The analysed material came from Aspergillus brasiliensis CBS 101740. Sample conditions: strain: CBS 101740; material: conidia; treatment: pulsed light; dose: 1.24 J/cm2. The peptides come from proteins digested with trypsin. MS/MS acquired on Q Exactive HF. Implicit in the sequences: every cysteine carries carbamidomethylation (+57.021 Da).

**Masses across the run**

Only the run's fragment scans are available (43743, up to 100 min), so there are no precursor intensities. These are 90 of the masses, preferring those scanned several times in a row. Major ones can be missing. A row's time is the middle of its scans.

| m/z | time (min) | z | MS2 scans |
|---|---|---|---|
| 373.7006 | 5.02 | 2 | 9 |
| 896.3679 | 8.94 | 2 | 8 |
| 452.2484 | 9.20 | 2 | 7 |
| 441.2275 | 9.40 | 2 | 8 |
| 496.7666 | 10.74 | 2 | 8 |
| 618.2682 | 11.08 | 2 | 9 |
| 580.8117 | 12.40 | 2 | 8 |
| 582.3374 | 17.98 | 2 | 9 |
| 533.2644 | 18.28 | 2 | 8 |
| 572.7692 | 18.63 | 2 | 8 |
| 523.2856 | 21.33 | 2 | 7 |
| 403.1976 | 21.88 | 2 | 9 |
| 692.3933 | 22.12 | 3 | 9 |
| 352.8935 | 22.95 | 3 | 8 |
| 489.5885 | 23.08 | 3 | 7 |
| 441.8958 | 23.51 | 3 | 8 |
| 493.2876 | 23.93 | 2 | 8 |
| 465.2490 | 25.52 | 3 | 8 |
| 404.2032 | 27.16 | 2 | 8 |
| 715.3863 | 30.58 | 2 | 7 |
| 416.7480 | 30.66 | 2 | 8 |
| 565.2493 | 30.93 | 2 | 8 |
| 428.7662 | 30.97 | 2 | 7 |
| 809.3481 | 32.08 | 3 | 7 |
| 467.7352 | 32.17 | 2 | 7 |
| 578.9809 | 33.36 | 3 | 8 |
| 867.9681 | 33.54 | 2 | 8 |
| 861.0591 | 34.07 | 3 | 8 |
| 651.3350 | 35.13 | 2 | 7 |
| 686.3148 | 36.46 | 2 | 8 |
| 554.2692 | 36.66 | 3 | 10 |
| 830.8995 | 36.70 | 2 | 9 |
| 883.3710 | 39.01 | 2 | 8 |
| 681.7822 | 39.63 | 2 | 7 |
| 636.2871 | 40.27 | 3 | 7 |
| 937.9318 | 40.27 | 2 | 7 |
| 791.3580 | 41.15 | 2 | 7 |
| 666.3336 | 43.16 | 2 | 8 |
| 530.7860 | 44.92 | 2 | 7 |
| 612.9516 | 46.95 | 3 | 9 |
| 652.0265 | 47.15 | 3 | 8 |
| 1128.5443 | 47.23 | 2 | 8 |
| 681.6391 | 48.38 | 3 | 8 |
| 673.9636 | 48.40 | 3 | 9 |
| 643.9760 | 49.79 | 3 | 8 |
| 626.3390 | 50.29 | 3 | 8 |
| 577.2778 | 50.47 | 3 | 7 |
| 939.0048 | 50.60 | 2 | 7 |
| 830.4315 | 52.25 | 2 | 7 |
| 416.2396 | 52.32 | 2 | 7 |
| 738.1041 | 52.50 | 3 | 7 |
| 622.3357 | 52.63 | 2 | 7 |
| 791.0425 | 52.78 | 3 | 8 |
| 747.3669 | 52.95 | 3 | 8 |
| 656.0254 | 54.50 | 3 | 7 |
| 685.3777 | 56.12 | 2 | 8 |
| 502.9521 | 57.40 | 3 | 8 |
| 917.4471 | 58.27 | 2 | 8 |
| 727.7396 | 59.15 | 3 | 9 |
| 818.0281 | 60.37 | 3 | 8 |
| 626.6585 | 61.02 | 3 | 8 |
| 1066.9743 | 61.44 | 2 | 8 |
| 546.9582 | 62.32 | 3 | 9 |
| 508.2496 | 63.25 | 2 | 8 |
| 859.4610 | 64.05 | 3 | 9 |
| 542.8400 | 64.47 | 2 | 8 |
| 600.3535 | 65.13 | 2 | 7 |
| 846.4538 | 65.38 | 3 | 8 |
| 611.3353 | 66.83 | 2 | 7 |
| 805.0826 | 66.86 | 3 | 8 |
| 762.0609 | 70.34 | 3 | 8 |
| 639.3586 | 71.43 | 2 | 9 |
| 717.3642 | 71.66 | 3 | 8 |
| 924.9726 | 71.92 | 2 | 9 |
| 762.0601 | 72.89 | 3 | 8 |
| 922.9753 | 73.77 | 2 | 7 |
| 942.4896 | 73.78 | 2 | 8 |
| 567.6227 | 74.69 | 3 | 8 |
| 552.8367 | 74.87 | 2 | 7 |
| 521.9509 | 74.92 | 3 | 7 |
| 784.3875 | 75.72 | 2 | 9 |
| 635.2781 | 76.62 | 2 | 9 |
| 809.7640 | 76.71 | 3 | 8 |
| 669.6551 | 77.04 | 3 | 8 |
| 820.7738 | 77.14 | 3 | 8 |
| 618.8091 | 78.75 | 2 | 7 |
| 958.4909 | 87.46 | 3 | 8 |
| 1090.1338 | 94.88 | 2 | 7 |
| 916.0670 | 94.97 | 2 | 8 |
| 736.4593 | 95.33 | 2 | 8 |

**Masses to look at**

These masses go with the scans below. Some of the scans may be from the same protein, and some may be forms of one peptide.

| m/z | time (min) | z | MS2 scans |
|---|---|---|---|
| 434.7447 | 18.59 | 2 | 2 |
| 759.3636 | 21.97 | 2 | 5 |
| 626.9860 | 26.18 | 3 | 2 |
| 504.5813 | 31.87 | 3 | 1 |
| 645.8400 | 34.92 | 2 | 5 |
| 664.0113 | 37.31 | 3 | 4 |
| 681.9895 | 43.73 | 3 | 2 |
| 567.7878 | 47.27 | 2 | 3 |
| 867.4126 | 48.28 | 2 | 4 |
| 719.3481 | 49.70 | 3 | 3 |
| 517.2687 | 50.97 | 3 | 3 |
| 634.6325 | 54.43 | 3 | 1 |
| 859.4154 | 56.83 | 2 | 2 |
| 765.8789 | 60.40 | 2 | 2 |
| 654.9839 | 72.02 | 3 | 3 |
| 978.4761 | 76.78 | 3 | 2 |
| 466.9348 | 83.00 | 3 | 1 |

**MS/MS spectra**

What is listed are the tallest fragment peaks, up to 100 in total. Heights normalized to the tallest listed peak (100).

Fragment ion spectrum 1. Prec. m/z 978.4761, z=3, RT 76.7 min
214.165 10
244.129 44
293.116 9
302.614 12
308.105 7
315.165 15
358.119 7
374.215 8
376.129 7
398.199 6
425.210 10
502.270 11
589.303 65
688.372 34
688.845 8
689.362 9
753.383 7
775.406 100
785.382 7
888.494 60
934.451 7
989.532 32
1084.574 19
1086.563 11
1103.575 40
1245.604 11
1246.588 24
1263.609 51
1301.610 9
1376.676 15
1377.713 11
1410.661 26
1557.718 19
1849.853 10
Peak identities: 244.13: b(3) | 308.11: int FC | 315.17: b(4) | 358.12: int CNT-H2O | 374.22: y(3) | 376.13: int CNT | 425.21: b(5)-H2O | 502.27: y(4) | 589.30: y(5) | 688.37: y(6) | 688.85: b(13)++ | 753.38: b(14)-H2O++ | 775.41: y(7) | 888.49: y(8) | 989.53: y(9) | 1084.57: b(11) | 1086.56: y(10)-NH3 | 1103.58: y(10) | 1245.60: y(11)-H2O | 1246.59: y(11)-NH3 | 1263.61: y(11) | 1301.61: y(22)-NH3++ | 1376.68: b(13) | 1410.66: y(12) | 1557.72: y(13) | 1849.85: y(15)
ID: TAAAQGTQNKLYEFFCNTLSVSQQAR (0.99)
Protein: Nephrocystin 3-like N-terminal domain-containing protein (ASPBRDRAFT_162737, A0A1L9U5M6)

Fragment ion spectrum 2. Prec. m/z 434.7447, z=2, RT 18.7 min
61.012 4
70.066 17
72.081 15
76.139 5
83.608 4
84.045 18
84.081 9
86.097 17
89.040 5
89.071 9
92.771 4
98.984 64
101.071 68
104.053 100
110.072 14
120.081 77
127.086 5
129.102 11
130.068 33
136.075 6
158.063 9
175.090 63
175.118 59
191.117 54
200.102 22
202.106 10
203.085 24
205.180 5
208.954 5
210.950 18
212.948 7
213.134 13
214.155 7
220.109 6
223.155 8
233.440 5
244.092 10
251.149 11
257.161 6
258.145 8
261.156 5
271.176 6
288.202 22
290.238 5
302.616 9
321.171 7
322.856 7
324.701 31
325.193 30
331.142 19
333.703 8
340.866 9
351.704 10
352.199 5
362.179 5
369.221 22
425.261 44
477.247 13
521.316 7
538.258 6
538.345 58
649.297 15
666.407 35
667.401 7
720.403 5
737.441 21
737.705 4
Peak identities: 84.05: Imm-Q-NH3 | 86.10: Imm-L/I | 101.07: Imm-Q | 104.05: Imm-M | 110.07: Imm-H | 175.09: a(2) | 175.12: y(1) | 200.10: int AQ | 203.09: b(2) | 223.16: int LH-CO | 251.15: int LH | 271.18: y(2)-NH3 | 288.20: y(2) | 325.19: y(5)-NH3++ | 331.14: b(3) | 333.70: y(5)++ | 369.22: y(6)++ | 425.26: y(3) | 521.32: y(4)-NH3 | 538.35: y(4) | 666.41: y(5) | 737.44: y(6)
ID: MAQLHLR (0.99)
Protein: Nephrocystin 3-like N-terminal domain-containing protein (ASPBRDRAFT_162737, A0A1L9U5M6)

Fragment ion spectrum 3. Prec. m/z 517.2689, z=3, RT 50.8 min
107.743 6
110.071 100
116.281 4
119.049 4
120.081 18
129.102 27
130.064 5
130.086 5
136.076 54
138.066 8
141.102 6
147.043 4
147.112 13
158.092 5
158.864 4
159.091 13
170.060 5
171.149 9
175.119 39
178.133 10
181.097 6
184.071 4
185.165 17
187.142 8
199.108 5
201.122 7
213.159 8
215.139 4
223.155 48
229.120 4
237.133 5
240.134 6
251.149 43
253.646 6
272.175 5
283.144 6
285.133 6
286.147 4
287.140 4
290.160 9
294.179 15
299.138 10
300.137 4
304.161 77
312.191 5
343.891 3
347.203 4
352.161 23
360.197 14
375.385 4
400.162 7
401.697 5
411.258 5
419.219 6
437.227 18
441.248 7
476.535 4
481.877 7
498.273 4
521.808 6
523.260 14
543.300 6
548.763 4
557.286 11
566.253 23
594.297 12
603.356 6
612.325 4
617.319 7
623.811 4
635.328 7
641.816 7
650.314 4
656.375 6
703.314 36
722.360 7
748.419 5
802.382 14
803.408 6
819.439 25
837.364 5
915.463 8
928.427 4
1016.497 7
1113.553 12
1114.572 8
Peak identities: 110.07: Imm-H | 120.08: Imm-F | 158.09: y(1)-NH3 | 159.09: Imm-W | 175.12: y(1) | 181.10: int PT-H2O | 185.17: int LV-CO | 187.14: int TL-CO | 199.11: int PT | 213.16: int LV | 215.14: int TL | 223.16: a(2) | 237.13: int VH | 251.15: b(2) | 285.13: int HF | 286.15: y(2)-H2O | 294.18: int PTL-H2O | 304.16: y(2) | 312.19: int PTL | 352.16: y(5)++ | 400.16: int HFD | 401.70: y(6)++ | 411.26: int PTLV | 419.22: b(3)-H2O | 437.23: b(3) | 498.27: int LWPT | 557.29: y(9)++ | 566.25: y(4) | 617.32: b(5)-H2O | 635.33: b(5) | 641.82: y(10)-NH3++ | 703.31: y(5) | 748.42: b(6) | 802.38: y(6) | 915.46: y(7) | 1113.55: y(9)
ID: HLWPTLVHFDER (0.99)
Protein: Nephrocystin 3-like N-terminal domain-containing protein (ASPBRDRAFT_162737, A0A1L9U5M6)

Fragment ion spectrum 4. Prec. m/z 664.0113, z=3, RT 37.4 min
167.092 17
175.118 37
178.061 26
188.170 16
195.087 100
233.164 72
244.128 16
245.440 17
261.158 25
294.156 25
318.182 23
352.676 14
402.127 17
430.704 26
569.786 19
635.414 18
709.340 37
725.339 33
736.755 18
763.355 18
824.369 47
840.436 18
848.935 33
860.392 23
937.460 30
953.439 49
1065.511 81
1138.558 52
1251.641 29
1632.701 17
Peak identities: 167.09: a(2) | 175.12: y(1) | 195.09: b(2) | 244.13: int KD | 294.16: b(3) | 569.79: y(9)++ | 725.34: y(5) | 848.94: y(15)++ | 953.44: y(7) | 1138.56: y(9) | 1251.64: y(10)
ID: GHVTAATTLGKDICYNLR (0.90)
Protein: Nephrocystin 3-like N-terminal domain-containing protein (ASPBRDRAFT_162737, A0A1L9U5M6)

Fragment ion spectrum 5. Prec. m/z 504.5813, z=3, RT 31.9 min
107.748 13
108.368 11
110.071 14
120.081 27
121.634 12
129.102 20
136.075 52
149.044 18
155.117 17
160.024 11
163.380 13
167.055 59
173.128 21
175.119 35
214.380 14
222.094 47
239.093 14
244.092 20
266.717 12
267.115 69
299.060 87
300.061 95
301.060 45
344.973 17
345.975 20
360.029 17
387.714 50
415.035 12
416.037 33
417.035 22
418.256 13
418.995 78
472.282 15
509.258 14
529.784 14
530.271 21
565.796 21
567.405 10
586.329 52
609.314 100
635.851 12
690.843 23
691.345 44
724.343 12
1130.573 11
Peak identities: 136.08: Imm-Y | 175.12: y(1) | 267.12: a(2) | 387.71: y(6)++ | 418.26: y(3) | 509.26: y(8)++ | 530.27: y(4)-NH3 | 565.80: y(9)++ | 609.31: y(10)++ | 690.84: y(11)++ | 1130.57: y(9)
ID: MYSLQDNIESRR (0.99)
Protein: Nephrocystin 3-like N-terminal domain-containing protein (ASPBRDRAFT_162737, A0A1L9U5M6)

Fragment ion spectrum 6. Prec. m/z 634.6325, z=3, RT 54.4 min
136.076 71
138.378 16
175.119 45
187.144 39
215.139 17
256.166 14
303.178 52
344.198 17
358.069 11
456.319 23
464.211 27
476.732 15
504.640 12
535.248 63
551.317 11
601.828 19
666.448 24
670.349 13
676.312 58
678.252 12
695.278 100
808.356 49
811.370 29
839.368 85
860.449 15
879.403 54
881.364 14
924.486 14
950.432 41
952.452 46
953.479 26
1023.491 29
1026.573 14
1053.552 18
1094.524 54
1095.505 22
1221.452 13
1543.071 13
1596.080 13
Peak identities: 136.08: Imm-Y | 175.12: y(1) | 256.17: int LAA | 464.21: y(4) | 476.73: b(8)++ | 535.25: y(5) | 676.31: b(6) | 678.25: y(6)-NH3 | 695.28: y(6) | 808.36: y(7) | 839.37: b(7) | 879.40: y(8) | 950.43: y(9) | 952.45: b(8) | 1023.49: b(9) | 1094.52: b(10)
ID: TRDATMYLAALCASSDR (0.99)
Protein: Nephrocystin 3-like N-terminal domain-containing protein (ASPBRDRAFT_162737, A0A1L9U5M6)

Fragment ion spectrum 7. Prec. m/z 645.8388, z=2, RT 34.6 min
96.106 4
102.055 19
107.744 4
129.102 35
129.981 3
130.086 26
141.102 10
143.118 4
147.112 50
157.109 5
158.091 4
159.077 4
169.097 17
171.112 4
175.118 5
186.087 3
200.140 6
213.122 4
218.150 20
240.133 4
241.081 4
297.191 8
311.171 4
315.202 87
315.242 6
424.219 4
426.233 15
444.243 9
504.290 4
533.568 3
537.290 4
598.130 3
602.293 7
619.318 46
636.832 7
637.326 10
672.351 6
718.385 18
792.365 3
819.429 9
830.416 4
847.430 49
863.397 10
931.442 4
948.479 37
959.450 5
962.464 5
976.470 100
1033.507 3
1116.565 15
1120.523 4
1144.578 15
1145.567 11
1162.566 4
Peak identities: 102.06: Imm-E | 129.10: y(1)-H2O | 130.09: y(1)-NH3 | 141.10: int PA-CO | 147.11: y(1) | 169.10: int PA | 200.14: y(2)-H2O | 218.15: y(2) | 297.19: y(3)-H2O | 315.20: y(3) | 424.22: b(7)++ | 426.23: y(4)-H2O | 444.24: y(4) | 504.29: b(4) | 602.29: b(5)-NH3 | 619.32: b(5) | 636.83: precursor-H2O++ | 637.33: precursor-NH3++ | 672.35: y(6) | 718.39: b(6) | 819.43: a(7) | 847.43: b(7) | 948.48: a(8) | 959.45: b(8)-NH3 | 976.47: b(8) | 1116.57: y(10)-H2O
ID: RFSLDVEEPAK (0.99)
Protein: Nephrocystin 3-like N-terminal domain-containing protein (ASPBRDRAFT_162737, A0A1L9U5M6)
Likely interfering peptide: GLSAVAQCESLR, charge 2, m/z 645.83; its peaks: 171.11: b(2) | 175.12: y(1) | 792.37: y(6) | 863.40: y(7) | 962.46: y(8) | 1033.51: y(9)

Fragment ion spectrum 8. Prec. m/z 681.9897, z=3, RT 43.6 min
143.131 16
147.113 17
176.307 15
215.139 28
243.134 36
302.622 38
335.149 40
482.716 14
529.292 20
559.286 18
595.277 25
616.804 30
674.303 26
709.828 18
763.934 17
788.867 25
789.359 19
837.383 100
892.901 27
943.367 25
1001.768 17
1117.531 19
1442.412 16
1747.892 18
Peak identities: 215.14: a(2) | 243.13: b(2) | 559.29: y(9)++ | 616.80: y(10)++ | 674.30: y(11)++ | 709.83: y(12)++ | 788.87: y(14)++ | 837.38: y(15)++ | 892.90: y(16)-NH3++
ID: LEQPSAADDSVGMWERPR (0.90)
Protein: Nephrocystin 3-like N-terminal domain-containing protein (ASPBRDRAFT_162737, A0A1L9U5M6)

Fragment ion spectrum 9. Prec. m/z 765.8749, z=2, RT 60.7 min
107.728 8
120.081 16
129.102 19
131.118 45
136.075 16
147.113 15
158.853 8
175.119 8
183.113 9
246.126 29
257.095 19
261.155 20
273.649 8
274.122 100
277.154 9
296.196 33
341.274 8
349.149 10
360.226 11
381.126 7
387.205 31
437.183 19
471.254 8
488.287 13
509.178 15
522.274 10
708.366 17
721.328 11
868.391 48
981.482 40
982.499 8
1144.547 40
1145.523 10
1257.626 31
Peak identities: 129.10: y(1)-H2O | 136.08: Imm-Y | 147.11: y(1) | 246.13: a(2) | 261.16: y(2) | 274.12: b(2) | 277.15: int LY | 349.15: int GYQ | 360.23: y(3) | 387.21: b(3) | 437.18: int CLY | 471.25: y(4)-NH3 | 488.29: y(4) | 509.18: int CGYQ | 708.37: y(6) | 868.39: y(7) | 981.48: y(8) | 1144.55: y(9) | 1257.63: y(10)
ID: LCLYLCGYQVNK (0.99)
Protein: Nephrocystin 3-like N-terminal domain-containing protein (ASPBRDRAFT_162737, A0A1L9U5M6)

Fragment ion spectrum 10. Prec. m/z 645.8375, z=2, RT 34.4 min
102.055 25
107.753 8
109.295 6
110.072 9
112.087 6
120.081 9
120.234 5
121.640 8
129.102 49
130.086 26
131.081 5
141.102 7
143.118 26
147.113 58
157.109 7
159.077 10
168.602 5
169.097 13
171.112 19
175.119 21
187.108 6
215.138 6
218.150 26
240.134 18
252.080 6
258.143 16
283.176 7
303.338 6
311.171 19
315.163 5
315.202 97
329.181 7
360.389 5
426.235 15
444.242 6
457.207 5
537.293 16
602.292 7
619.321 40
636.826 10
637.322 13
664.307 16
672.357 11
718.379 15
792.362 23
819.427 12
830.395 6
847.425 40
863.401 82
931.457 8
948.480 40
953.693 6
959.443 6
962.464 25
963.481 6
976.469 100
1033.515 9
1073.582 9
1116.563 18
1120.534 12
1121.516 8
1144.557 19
The same precursor as scan 7 and at about the same time. Recurring here: that scan's b(6), b(7), b(8), y(1), y(2), y(3), y(4) and y(6).
Peak identities: 102.06: Imm-E | 112.09: Imm-R-NH3 | 120.08: Imm-F | 129.10: y(1)-H2O | 130.09: y(1)-NH3 | 141.10: int PA-CO | 147.11: y(1) | 169.10: int PA | 218.15: y(2) | 315.20: y(3) | 426.24: y(4)-H2O | 444.24: y(4) | 602.29: b(5)-NH3 | 619.32: b(5) | 636.83: precursor-H2O++ | 637.32: precursor-NH3++ | 672.36: y(6) | 718.38: b(6) | 830.40: b(7)-NH3 | 847.43: b(7) | 948.48: a(8) | 959.44: b(8)-NH3 | 976.47: b(8) | 1116.56: y(10)-H2O | 1144.56: b(10)
ID: RFSLDVEEPAK (0.99)
Protein: Nephrocystin 3-like N-terminal domain-containing protein (ASPBRDRAFT_162737, A0A1L9U5M6)
Likely interfering peptide: GLSAVAQCESLR, charge 2, m/z 645.83; its peaks: 171.11: b(2) | 175.12: y(1) | 258.14: b(3) | 329.18: b(4) | 664.31: y(5) | 792.36: y(6) | 863.40: y(7) | 962.46: y(8) | 1120.53: y(10)

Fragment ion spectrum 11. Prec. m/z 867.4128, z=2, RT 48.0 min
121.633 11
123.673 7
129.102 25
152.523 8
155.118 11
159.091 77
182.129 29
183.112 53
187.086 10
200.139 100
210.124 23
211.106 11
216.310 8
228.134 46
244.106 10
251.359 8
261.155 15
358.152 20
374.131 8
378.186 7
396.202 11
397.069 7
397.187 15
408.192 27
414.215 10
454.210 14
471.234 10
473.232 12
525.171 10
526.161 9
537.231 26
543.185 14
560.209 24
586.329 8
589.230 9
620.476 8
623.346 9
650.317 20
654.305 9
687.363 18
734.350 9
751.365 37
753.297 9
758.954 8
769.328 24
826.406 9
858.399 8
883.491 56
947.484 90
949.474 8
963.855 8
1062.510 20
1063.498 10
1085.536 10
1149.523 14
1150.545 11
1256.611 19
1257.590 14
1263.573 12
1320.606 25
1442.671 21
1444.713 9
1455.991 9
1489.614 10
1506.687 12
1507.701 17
Peak identities: 129.10: y(1)-H2O | 159.09: Imm-W | 200.14: a(2) | 210.12: b(2)-H2O | 211.11: b(2)-NH3 | 228.13: b(2) | 244.11: int WG | 261.16: y(2) | 358.15: int WGN | 374.13: int GNSD | 396.20: b(3)-H2O | 397.19: b(3)-NH3 | 408.19: y(3) | 414.22: b(3) | 454.21: b(4)-NH3 | 471.23: b(4) | 473.23: y(4)-CH4SO | 537.23: y(4) | 650.32: y(5) | 687.36: y(6)-CH4SO | 751.37: y(6) | 769.33: b(7)-H2O | 858.40: precursor-H2O++ | 883.49: y(8)-CH4SO | 947.48: y(8) | 1062.51: y(9) | 1256.61: y(12)-CH4SO | 1320.61: y(12) | 1506.69: y(13) | 1507.70: y(13) 13C
ID: QVWGNSDPVTLEM(ox)NK (0.99)
Protein: Nephrocystin 3-like N-terminal domain-containing protein (ASPBRDRAFT_162737, A0A1L9U5M6)

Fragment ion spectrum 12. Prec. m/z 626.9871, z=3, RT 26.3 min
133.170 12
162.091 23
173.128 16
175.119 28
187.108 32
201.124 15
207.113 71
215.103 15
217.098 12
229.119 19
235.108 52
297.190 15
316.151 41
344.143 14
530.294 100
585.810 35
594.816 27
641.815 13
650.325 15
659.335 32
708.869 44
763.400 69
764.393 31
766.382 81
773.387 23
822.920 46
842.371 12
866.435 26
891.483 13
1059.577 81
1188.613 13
Peak identities: 173.13: int SL-CO | 175.12: y(1) | 187.11: int DV-CO | 201.12: int SL | 207.11: a(2) | 215.10: int DV | 217.10: b(2)-H2O | 229.12: int LD | 235.11: b(2) | 297.19: int PAK | 316.15: int SLD | 344.14: int DVE | 530.29: y(9)++ | 585.81: y(10)-H2O++ | 594.82: y(10)++ | 650.33: y(11)-H2O++ | 659.34: y(11)++ | 708.87: y(12)++ | 763.40: y(6) | 766.38: y(13)++ | 822.92: y(14)++ | 866.44: y(15)++ | 891.48: y(7) | 1059.58: y(9) | 1188.61: y(10)
ID: FSLDVEEPAKHSNHLR (0.99)
Protein: Nephrocystin 3-like N-terminal domain-containing protein (ASPBRDRAFT_162737, A0A1L9U5M6)

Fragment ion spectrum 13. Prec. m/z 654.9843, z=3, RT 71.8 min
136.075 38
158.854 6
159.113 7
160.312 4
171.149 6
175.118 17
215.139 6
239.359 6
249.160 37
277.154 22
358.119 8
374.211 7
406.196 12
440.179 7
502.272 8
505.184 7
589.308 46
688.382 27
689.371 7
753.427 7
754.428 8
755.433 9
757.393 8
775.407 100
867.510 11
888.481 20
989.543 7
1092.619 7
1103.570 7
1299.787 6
Against scan 1, this peptide measures about 970.48 Da lighter. Shared peaks include that scan's y(3), y(4), y(5), y(6), y(7), y(8), y(9) and y(10). Moved by the same mass: that scan's b(13) to 406.20 (b(3) here).
Peak identities: 136.08: Imm-Y | 175.12: y(1) | 215.14: int TL | 249.16: a(2) | 277.15: b(2) | 374.21: y(3) | 406.20: b(3) | 440.18: int YEF | 502.27: y(4) | 589.31: y(5) | 688.38: y(6) | 757.39: y(7)-H2O | 775.41: y(7) | 888.48: y(8) | 989.54: y(9) | 1103.57: y(10)
ID: LYEFFCNTLSVSQQAR (0.99)
Protein: Nephrocystin 3-like N-terminal domain-containing protein (ASPBRDRAFT_162737, A0A1L9U5M6)

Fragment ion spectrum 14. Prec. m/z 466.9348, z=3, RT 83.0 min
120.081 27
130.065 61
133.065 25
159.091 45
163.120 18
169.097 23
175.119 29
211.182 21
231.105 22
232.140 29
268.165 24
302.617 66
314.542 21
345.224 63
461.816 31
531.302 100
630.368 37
Peak identities: 159.09: Imm-W | 169.10: int PA | 175.12: y(1) | 232.14: y(2) | 268.17: int PAV | 345.22: y(3) | 531.30: y(4) | 630.37: y(5)
ID: TWTLPAVVWIGR (0.90)
Protein: Nephrocystin 3-like N-terminal domain-containing protein (ASPBRDRAFT_162737, A0A1L9U5M6)

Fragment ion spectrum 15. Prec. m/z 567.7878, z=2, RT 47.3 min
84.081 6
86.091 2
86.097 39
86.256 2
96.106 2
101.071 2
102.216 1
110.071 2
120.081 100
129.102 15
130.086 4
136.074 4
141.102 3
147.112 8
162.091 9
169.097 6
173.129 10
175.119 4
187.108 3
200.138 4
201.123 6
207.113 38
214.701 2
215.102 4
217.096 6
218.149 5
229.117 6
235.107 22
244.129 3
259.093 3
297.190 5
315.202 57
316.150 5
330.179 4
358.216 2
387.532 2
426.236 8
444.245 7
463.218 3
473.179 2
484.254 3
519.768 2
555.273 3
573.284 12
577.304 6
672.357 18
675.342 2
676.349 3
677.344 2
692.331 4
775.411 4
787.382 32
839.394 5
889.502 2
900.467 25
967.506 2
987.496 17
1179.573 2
Relative to scan 10, the neutral mass is about 156.10 Da lighter. The peaks in common include that scan's y(1), y(2), y(3), y(4) and y(6). Moved by the same mass: that scan's b(5) to 463.22 (b(4) here).
Peak identities: 84.08: Imm-K-NH3 | 86.10: Imm-L/I | 120.08: Imm-F | 129.10: y(1)-H2O | 130.09: y(1)-NH3 | 141.10: int PA-CO | 147.11: y(1) | 169.10: int PA | 187.11: int DV-CO | 200.14: y(2)-H2O | 201.12: y(2)-NH3 | 207.11: a(2) | 215.10: int DV | 217.10: b(2)-H2O | 218.15: y(2) | 229.12: int LD | 235.11: b(2) | 259.09: int EE | 297.19: y(3)-H2O | 315.20: y(3) | 316.15: int SLD | 330.18: b(3)-H2O | 426.24: y(4)-H2O | 444.25: y(4) | 463.22: b(4) | 555.27: y(5)-H2O | 573.28: y(5) | 672.36: y(6) | 787.38: y(7) | 900.47: y(8) | 987.50: y(9)
ID: FSLDVEEPAK (0.99)
Protein: Nephrocystin 3-like N-terminal domain-containing protein (ASPBRDRAFT_162737, A0A1L9U5M6)

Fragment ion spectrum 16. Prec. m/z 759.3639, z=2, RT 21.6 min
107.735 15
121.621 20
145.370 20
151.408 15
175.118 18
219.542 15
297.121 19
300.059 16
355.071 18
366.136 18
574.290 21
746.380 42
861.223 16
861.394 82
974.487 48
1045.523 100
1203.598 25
Peak identities: 175.12: y(1) | 297.12: b(3)-H2O | 574.29: y(5) | 746.38: y(7) | 861.39: y(8) | 974.49: y(9) | 1045.52: y(10) | 1203.60: y(12)
ID: EGQSAAIDATAAQER (0.99)
Protein: Nephrocystin 3-like N-terminal domain-containing protein (ASPBRDRAFT_162737, A0A1L9U5M6)

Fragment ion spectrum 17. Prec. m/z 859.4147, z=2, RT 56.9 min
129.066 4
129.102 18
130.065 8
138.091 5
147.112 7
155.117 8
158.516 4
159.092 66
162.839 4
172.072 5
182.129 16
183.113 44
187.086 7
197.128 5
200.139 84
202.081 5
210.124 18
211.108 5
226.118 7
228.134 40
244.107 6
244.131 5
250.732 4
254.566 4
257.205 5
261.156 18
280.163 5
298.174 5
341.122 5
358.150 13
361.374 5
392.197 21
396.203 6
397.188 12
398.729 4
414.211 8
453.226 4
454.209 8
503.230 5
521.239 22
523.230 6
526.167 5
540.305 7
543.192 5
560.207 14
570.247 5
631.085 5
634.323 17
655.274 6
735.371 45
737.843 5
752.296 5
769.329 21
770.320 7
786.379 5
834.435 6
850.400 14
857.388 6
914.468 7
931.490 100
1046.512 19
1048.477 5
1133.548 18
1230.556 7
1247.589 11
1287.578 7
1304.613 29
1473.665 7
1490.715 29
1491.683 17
Relative to scan 11, the neutral mass is about 16.00 Da lighter. Shared peaks include scan 11's b(2), b(3) and y(2). Shifted by that mass: scan 11's y(3) to 392.20, y(4) to 521.24, y(5) to 634.32, y(6) to 735.37, y(8) to 931.49.
Peak identities: 129.10: y(1)-H2O | 147.11: y(1) | 159.09: Imm-W | 172.07: int GN | 197.13: int PV | 200.14: a(2) | 202.08: int NS | 210.12: b(2)-H2O | 211.11: b(2)-NH3 | 228.13: b(2) | 244.11: int WG | 244.13: y(2)-NH3 | 261.16: y(2) | 280.16: int PVT-H2O | 298.17: int PVT | 358.15: int WGN | 392.20: y(3) | 396.20: b(3)-H2O | 397.19: b(3)-NH3 | 414.21: b(3) | 453.23: b(4)-H2O | 454.21: b(4)-NH3 | 503.23: y(4)-H2O | 521.24: y(4) | 540.31: int PVTLE | 634.32: y(5) | 655.27: b(6)-NH3 | 735.37: y(6) | 769.33: b(7)-H2O | 770.32: b(7)-NH3 | 786.38: y(14)-H2O++ | 834.44: y(7) | 850.40: precursor-H2O++ | 914.47: y(8)-NH3 | 931.49: y(8) | 1046.51: y(9) | 1133.55: y(10) | 1230.56: y(11)-NH3 | 1247.59: y(11) | 1287.58: y(12)-NH3 | 1304.61: y(12) | 1473.67: y(13)-NH3 | 1490.72: y(13)
ID: QVWGNSDPVTLEMNK (0.99)
Protein: Nephrocystin 3-like N-terminal domain-containing protein (ASPBRDRAFT_162737, A0A1L9U5M6)

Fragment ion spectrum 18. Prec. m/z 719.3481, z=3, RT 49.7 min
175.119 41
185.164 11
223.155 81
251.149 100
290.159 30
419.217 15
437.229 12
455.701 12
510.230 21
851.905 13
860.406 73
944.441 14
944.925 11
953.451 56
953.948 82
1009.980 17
Against scan 3, this peptide measures about 606.24 Da heavier. Recurring here: that scan's b(2), b(3) and y(1). Shifted by that mass, divided by the ion's charge: scan 3's y(9)++ to 860.41 (y(14)++ here).
Peak identities: 175.12: y(1) | 223.16: a(2) | 251.15: b(2) | 419.22: b(3)-H2O | 437.23: b(3) | 455.70: y(7)++ | 510.23: y(4) | 851.91: y(14)-NH3++ | 860.41: y(14)++ | 944.44: y(15)-H2O++ | 944.93: y(15)-NH3++ | 953.45: y(15)++ | 953.95: y(15)++ 13C | 1009.98: y(16)++
ID: HLWPTLVHFDERDGYDR (0.90)
Protein: Nephrocystin 3-like N-terminal domain-containing protein (ASPBRDRAFT_162737, A0A1L9U5M6)

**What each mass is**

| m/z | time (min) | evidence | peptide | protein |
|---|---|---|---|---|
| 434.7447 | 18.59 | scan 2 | MAQLHLR | Nephrocystin 3-like N-terminal domain-containing protein (A0A1L9U5M6) |
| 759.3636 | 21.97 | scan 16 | EGQSAAIDATAAQER | Nephrocystin 3-like N-terminal domain-containing protein (A0A1L9U5M6) |
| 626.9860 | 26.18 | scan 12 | FSLDVEEPAKHSNHLR | Nephrocystin 3-like N-terminal domain-containing protein (A0A1L9U5M6) |
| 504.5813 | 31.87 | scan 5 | MYSLQDNIESRR | Nephrocystin 3-like N-terminal domain-containing protein (A0A1L9U5M6) |
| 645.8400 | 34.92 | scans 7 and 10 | RFSLDVEEPAK | Nephrocystin 3-like N-terminal domain-containing protein (A0A1L9U5M6) |
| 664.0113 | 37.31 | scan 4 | GHVTAATTLGKDICYNLR | Nephrocystin 3-like N-terminal domain-containing protein (A0A1L9U5M6) |
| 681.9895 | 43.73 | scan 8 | LEQPSAADDSVGMWERPR | Nephrocystin 3-like N-terminal domain-containing protein (A0A1L9U5M6) |
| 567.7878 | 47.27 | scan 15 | FSLDVEEPAK | Nephrocystin 3-like N-terminal domain-containing protein (A0A1L9U5M6) |
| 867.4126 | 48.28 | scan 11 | QVWGNSDPVTLEM(ox)NK | Nephrocystin 3-like N-terminal domain-containing protein (A0A1L9U5M6) |
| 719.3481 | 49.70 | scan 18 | HLWPTLVHFDERDGYDR | Nephrocystin 3-like N-terminal domain-containing protein (A0A1L9U5M6) |
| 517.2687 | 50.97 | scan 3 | HLWPTLVHFDER | Nephrocystin 3-like N-terminal domain-containing protein (A0A1L9U5M6) |
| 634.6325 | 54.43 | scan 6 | TRDATMYLAALCASSDR | Nephrocystin 3-like N-terminal domain-containing protein (A0A1L9U5M6) |
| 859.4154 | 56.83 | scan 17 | QVWGNSDPVTLEMNK | Nephrocystin 3-like N-terminal domain-containing protein (A0A1L9U5M6) |
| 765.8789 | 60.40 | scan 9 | LCLYLCGYQVNK | Nephrocystin 3-like N-terminal domain-containing protein (A0A1L9U5M6) |
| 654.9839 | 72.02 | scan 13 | LYEFFCNTLSVSQQAR | Nephrocystin 3-like N-terminal domain-containing protein (A0A1L9U5M6) |
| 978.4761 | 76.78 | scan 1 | TAAAQGTQNKLYEFFCNTLSVSQQAR | Nephrocystin 3-like N-terminal domain-containing protein (A0A1L9U5M6) |
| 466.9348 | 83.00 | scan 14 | TWTLPAVVWIGR | Nephrocystin 3-like N-terminal domain-containing protein (A0A1L9U5M6) |

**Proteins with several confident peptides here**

- Scans 1, 2, 3, 4, 5, 6, 7, 8, 9, 10, 11, 12, 13, 14, 15, 16, 17 and 18: 16 peptides of Nephrocystin 3-like N-terminal domain-containing protein (ASPBRDRAFT_162737, A0A1L9U5M6). These scans cover residues 1305-1321, 1373-1389, 1432-1438, 1478-1489, 1623-1648, 1722-1733, 1805-1816, 1826-1858, 1916-1930 and 1945-1979 of its 2001 residues.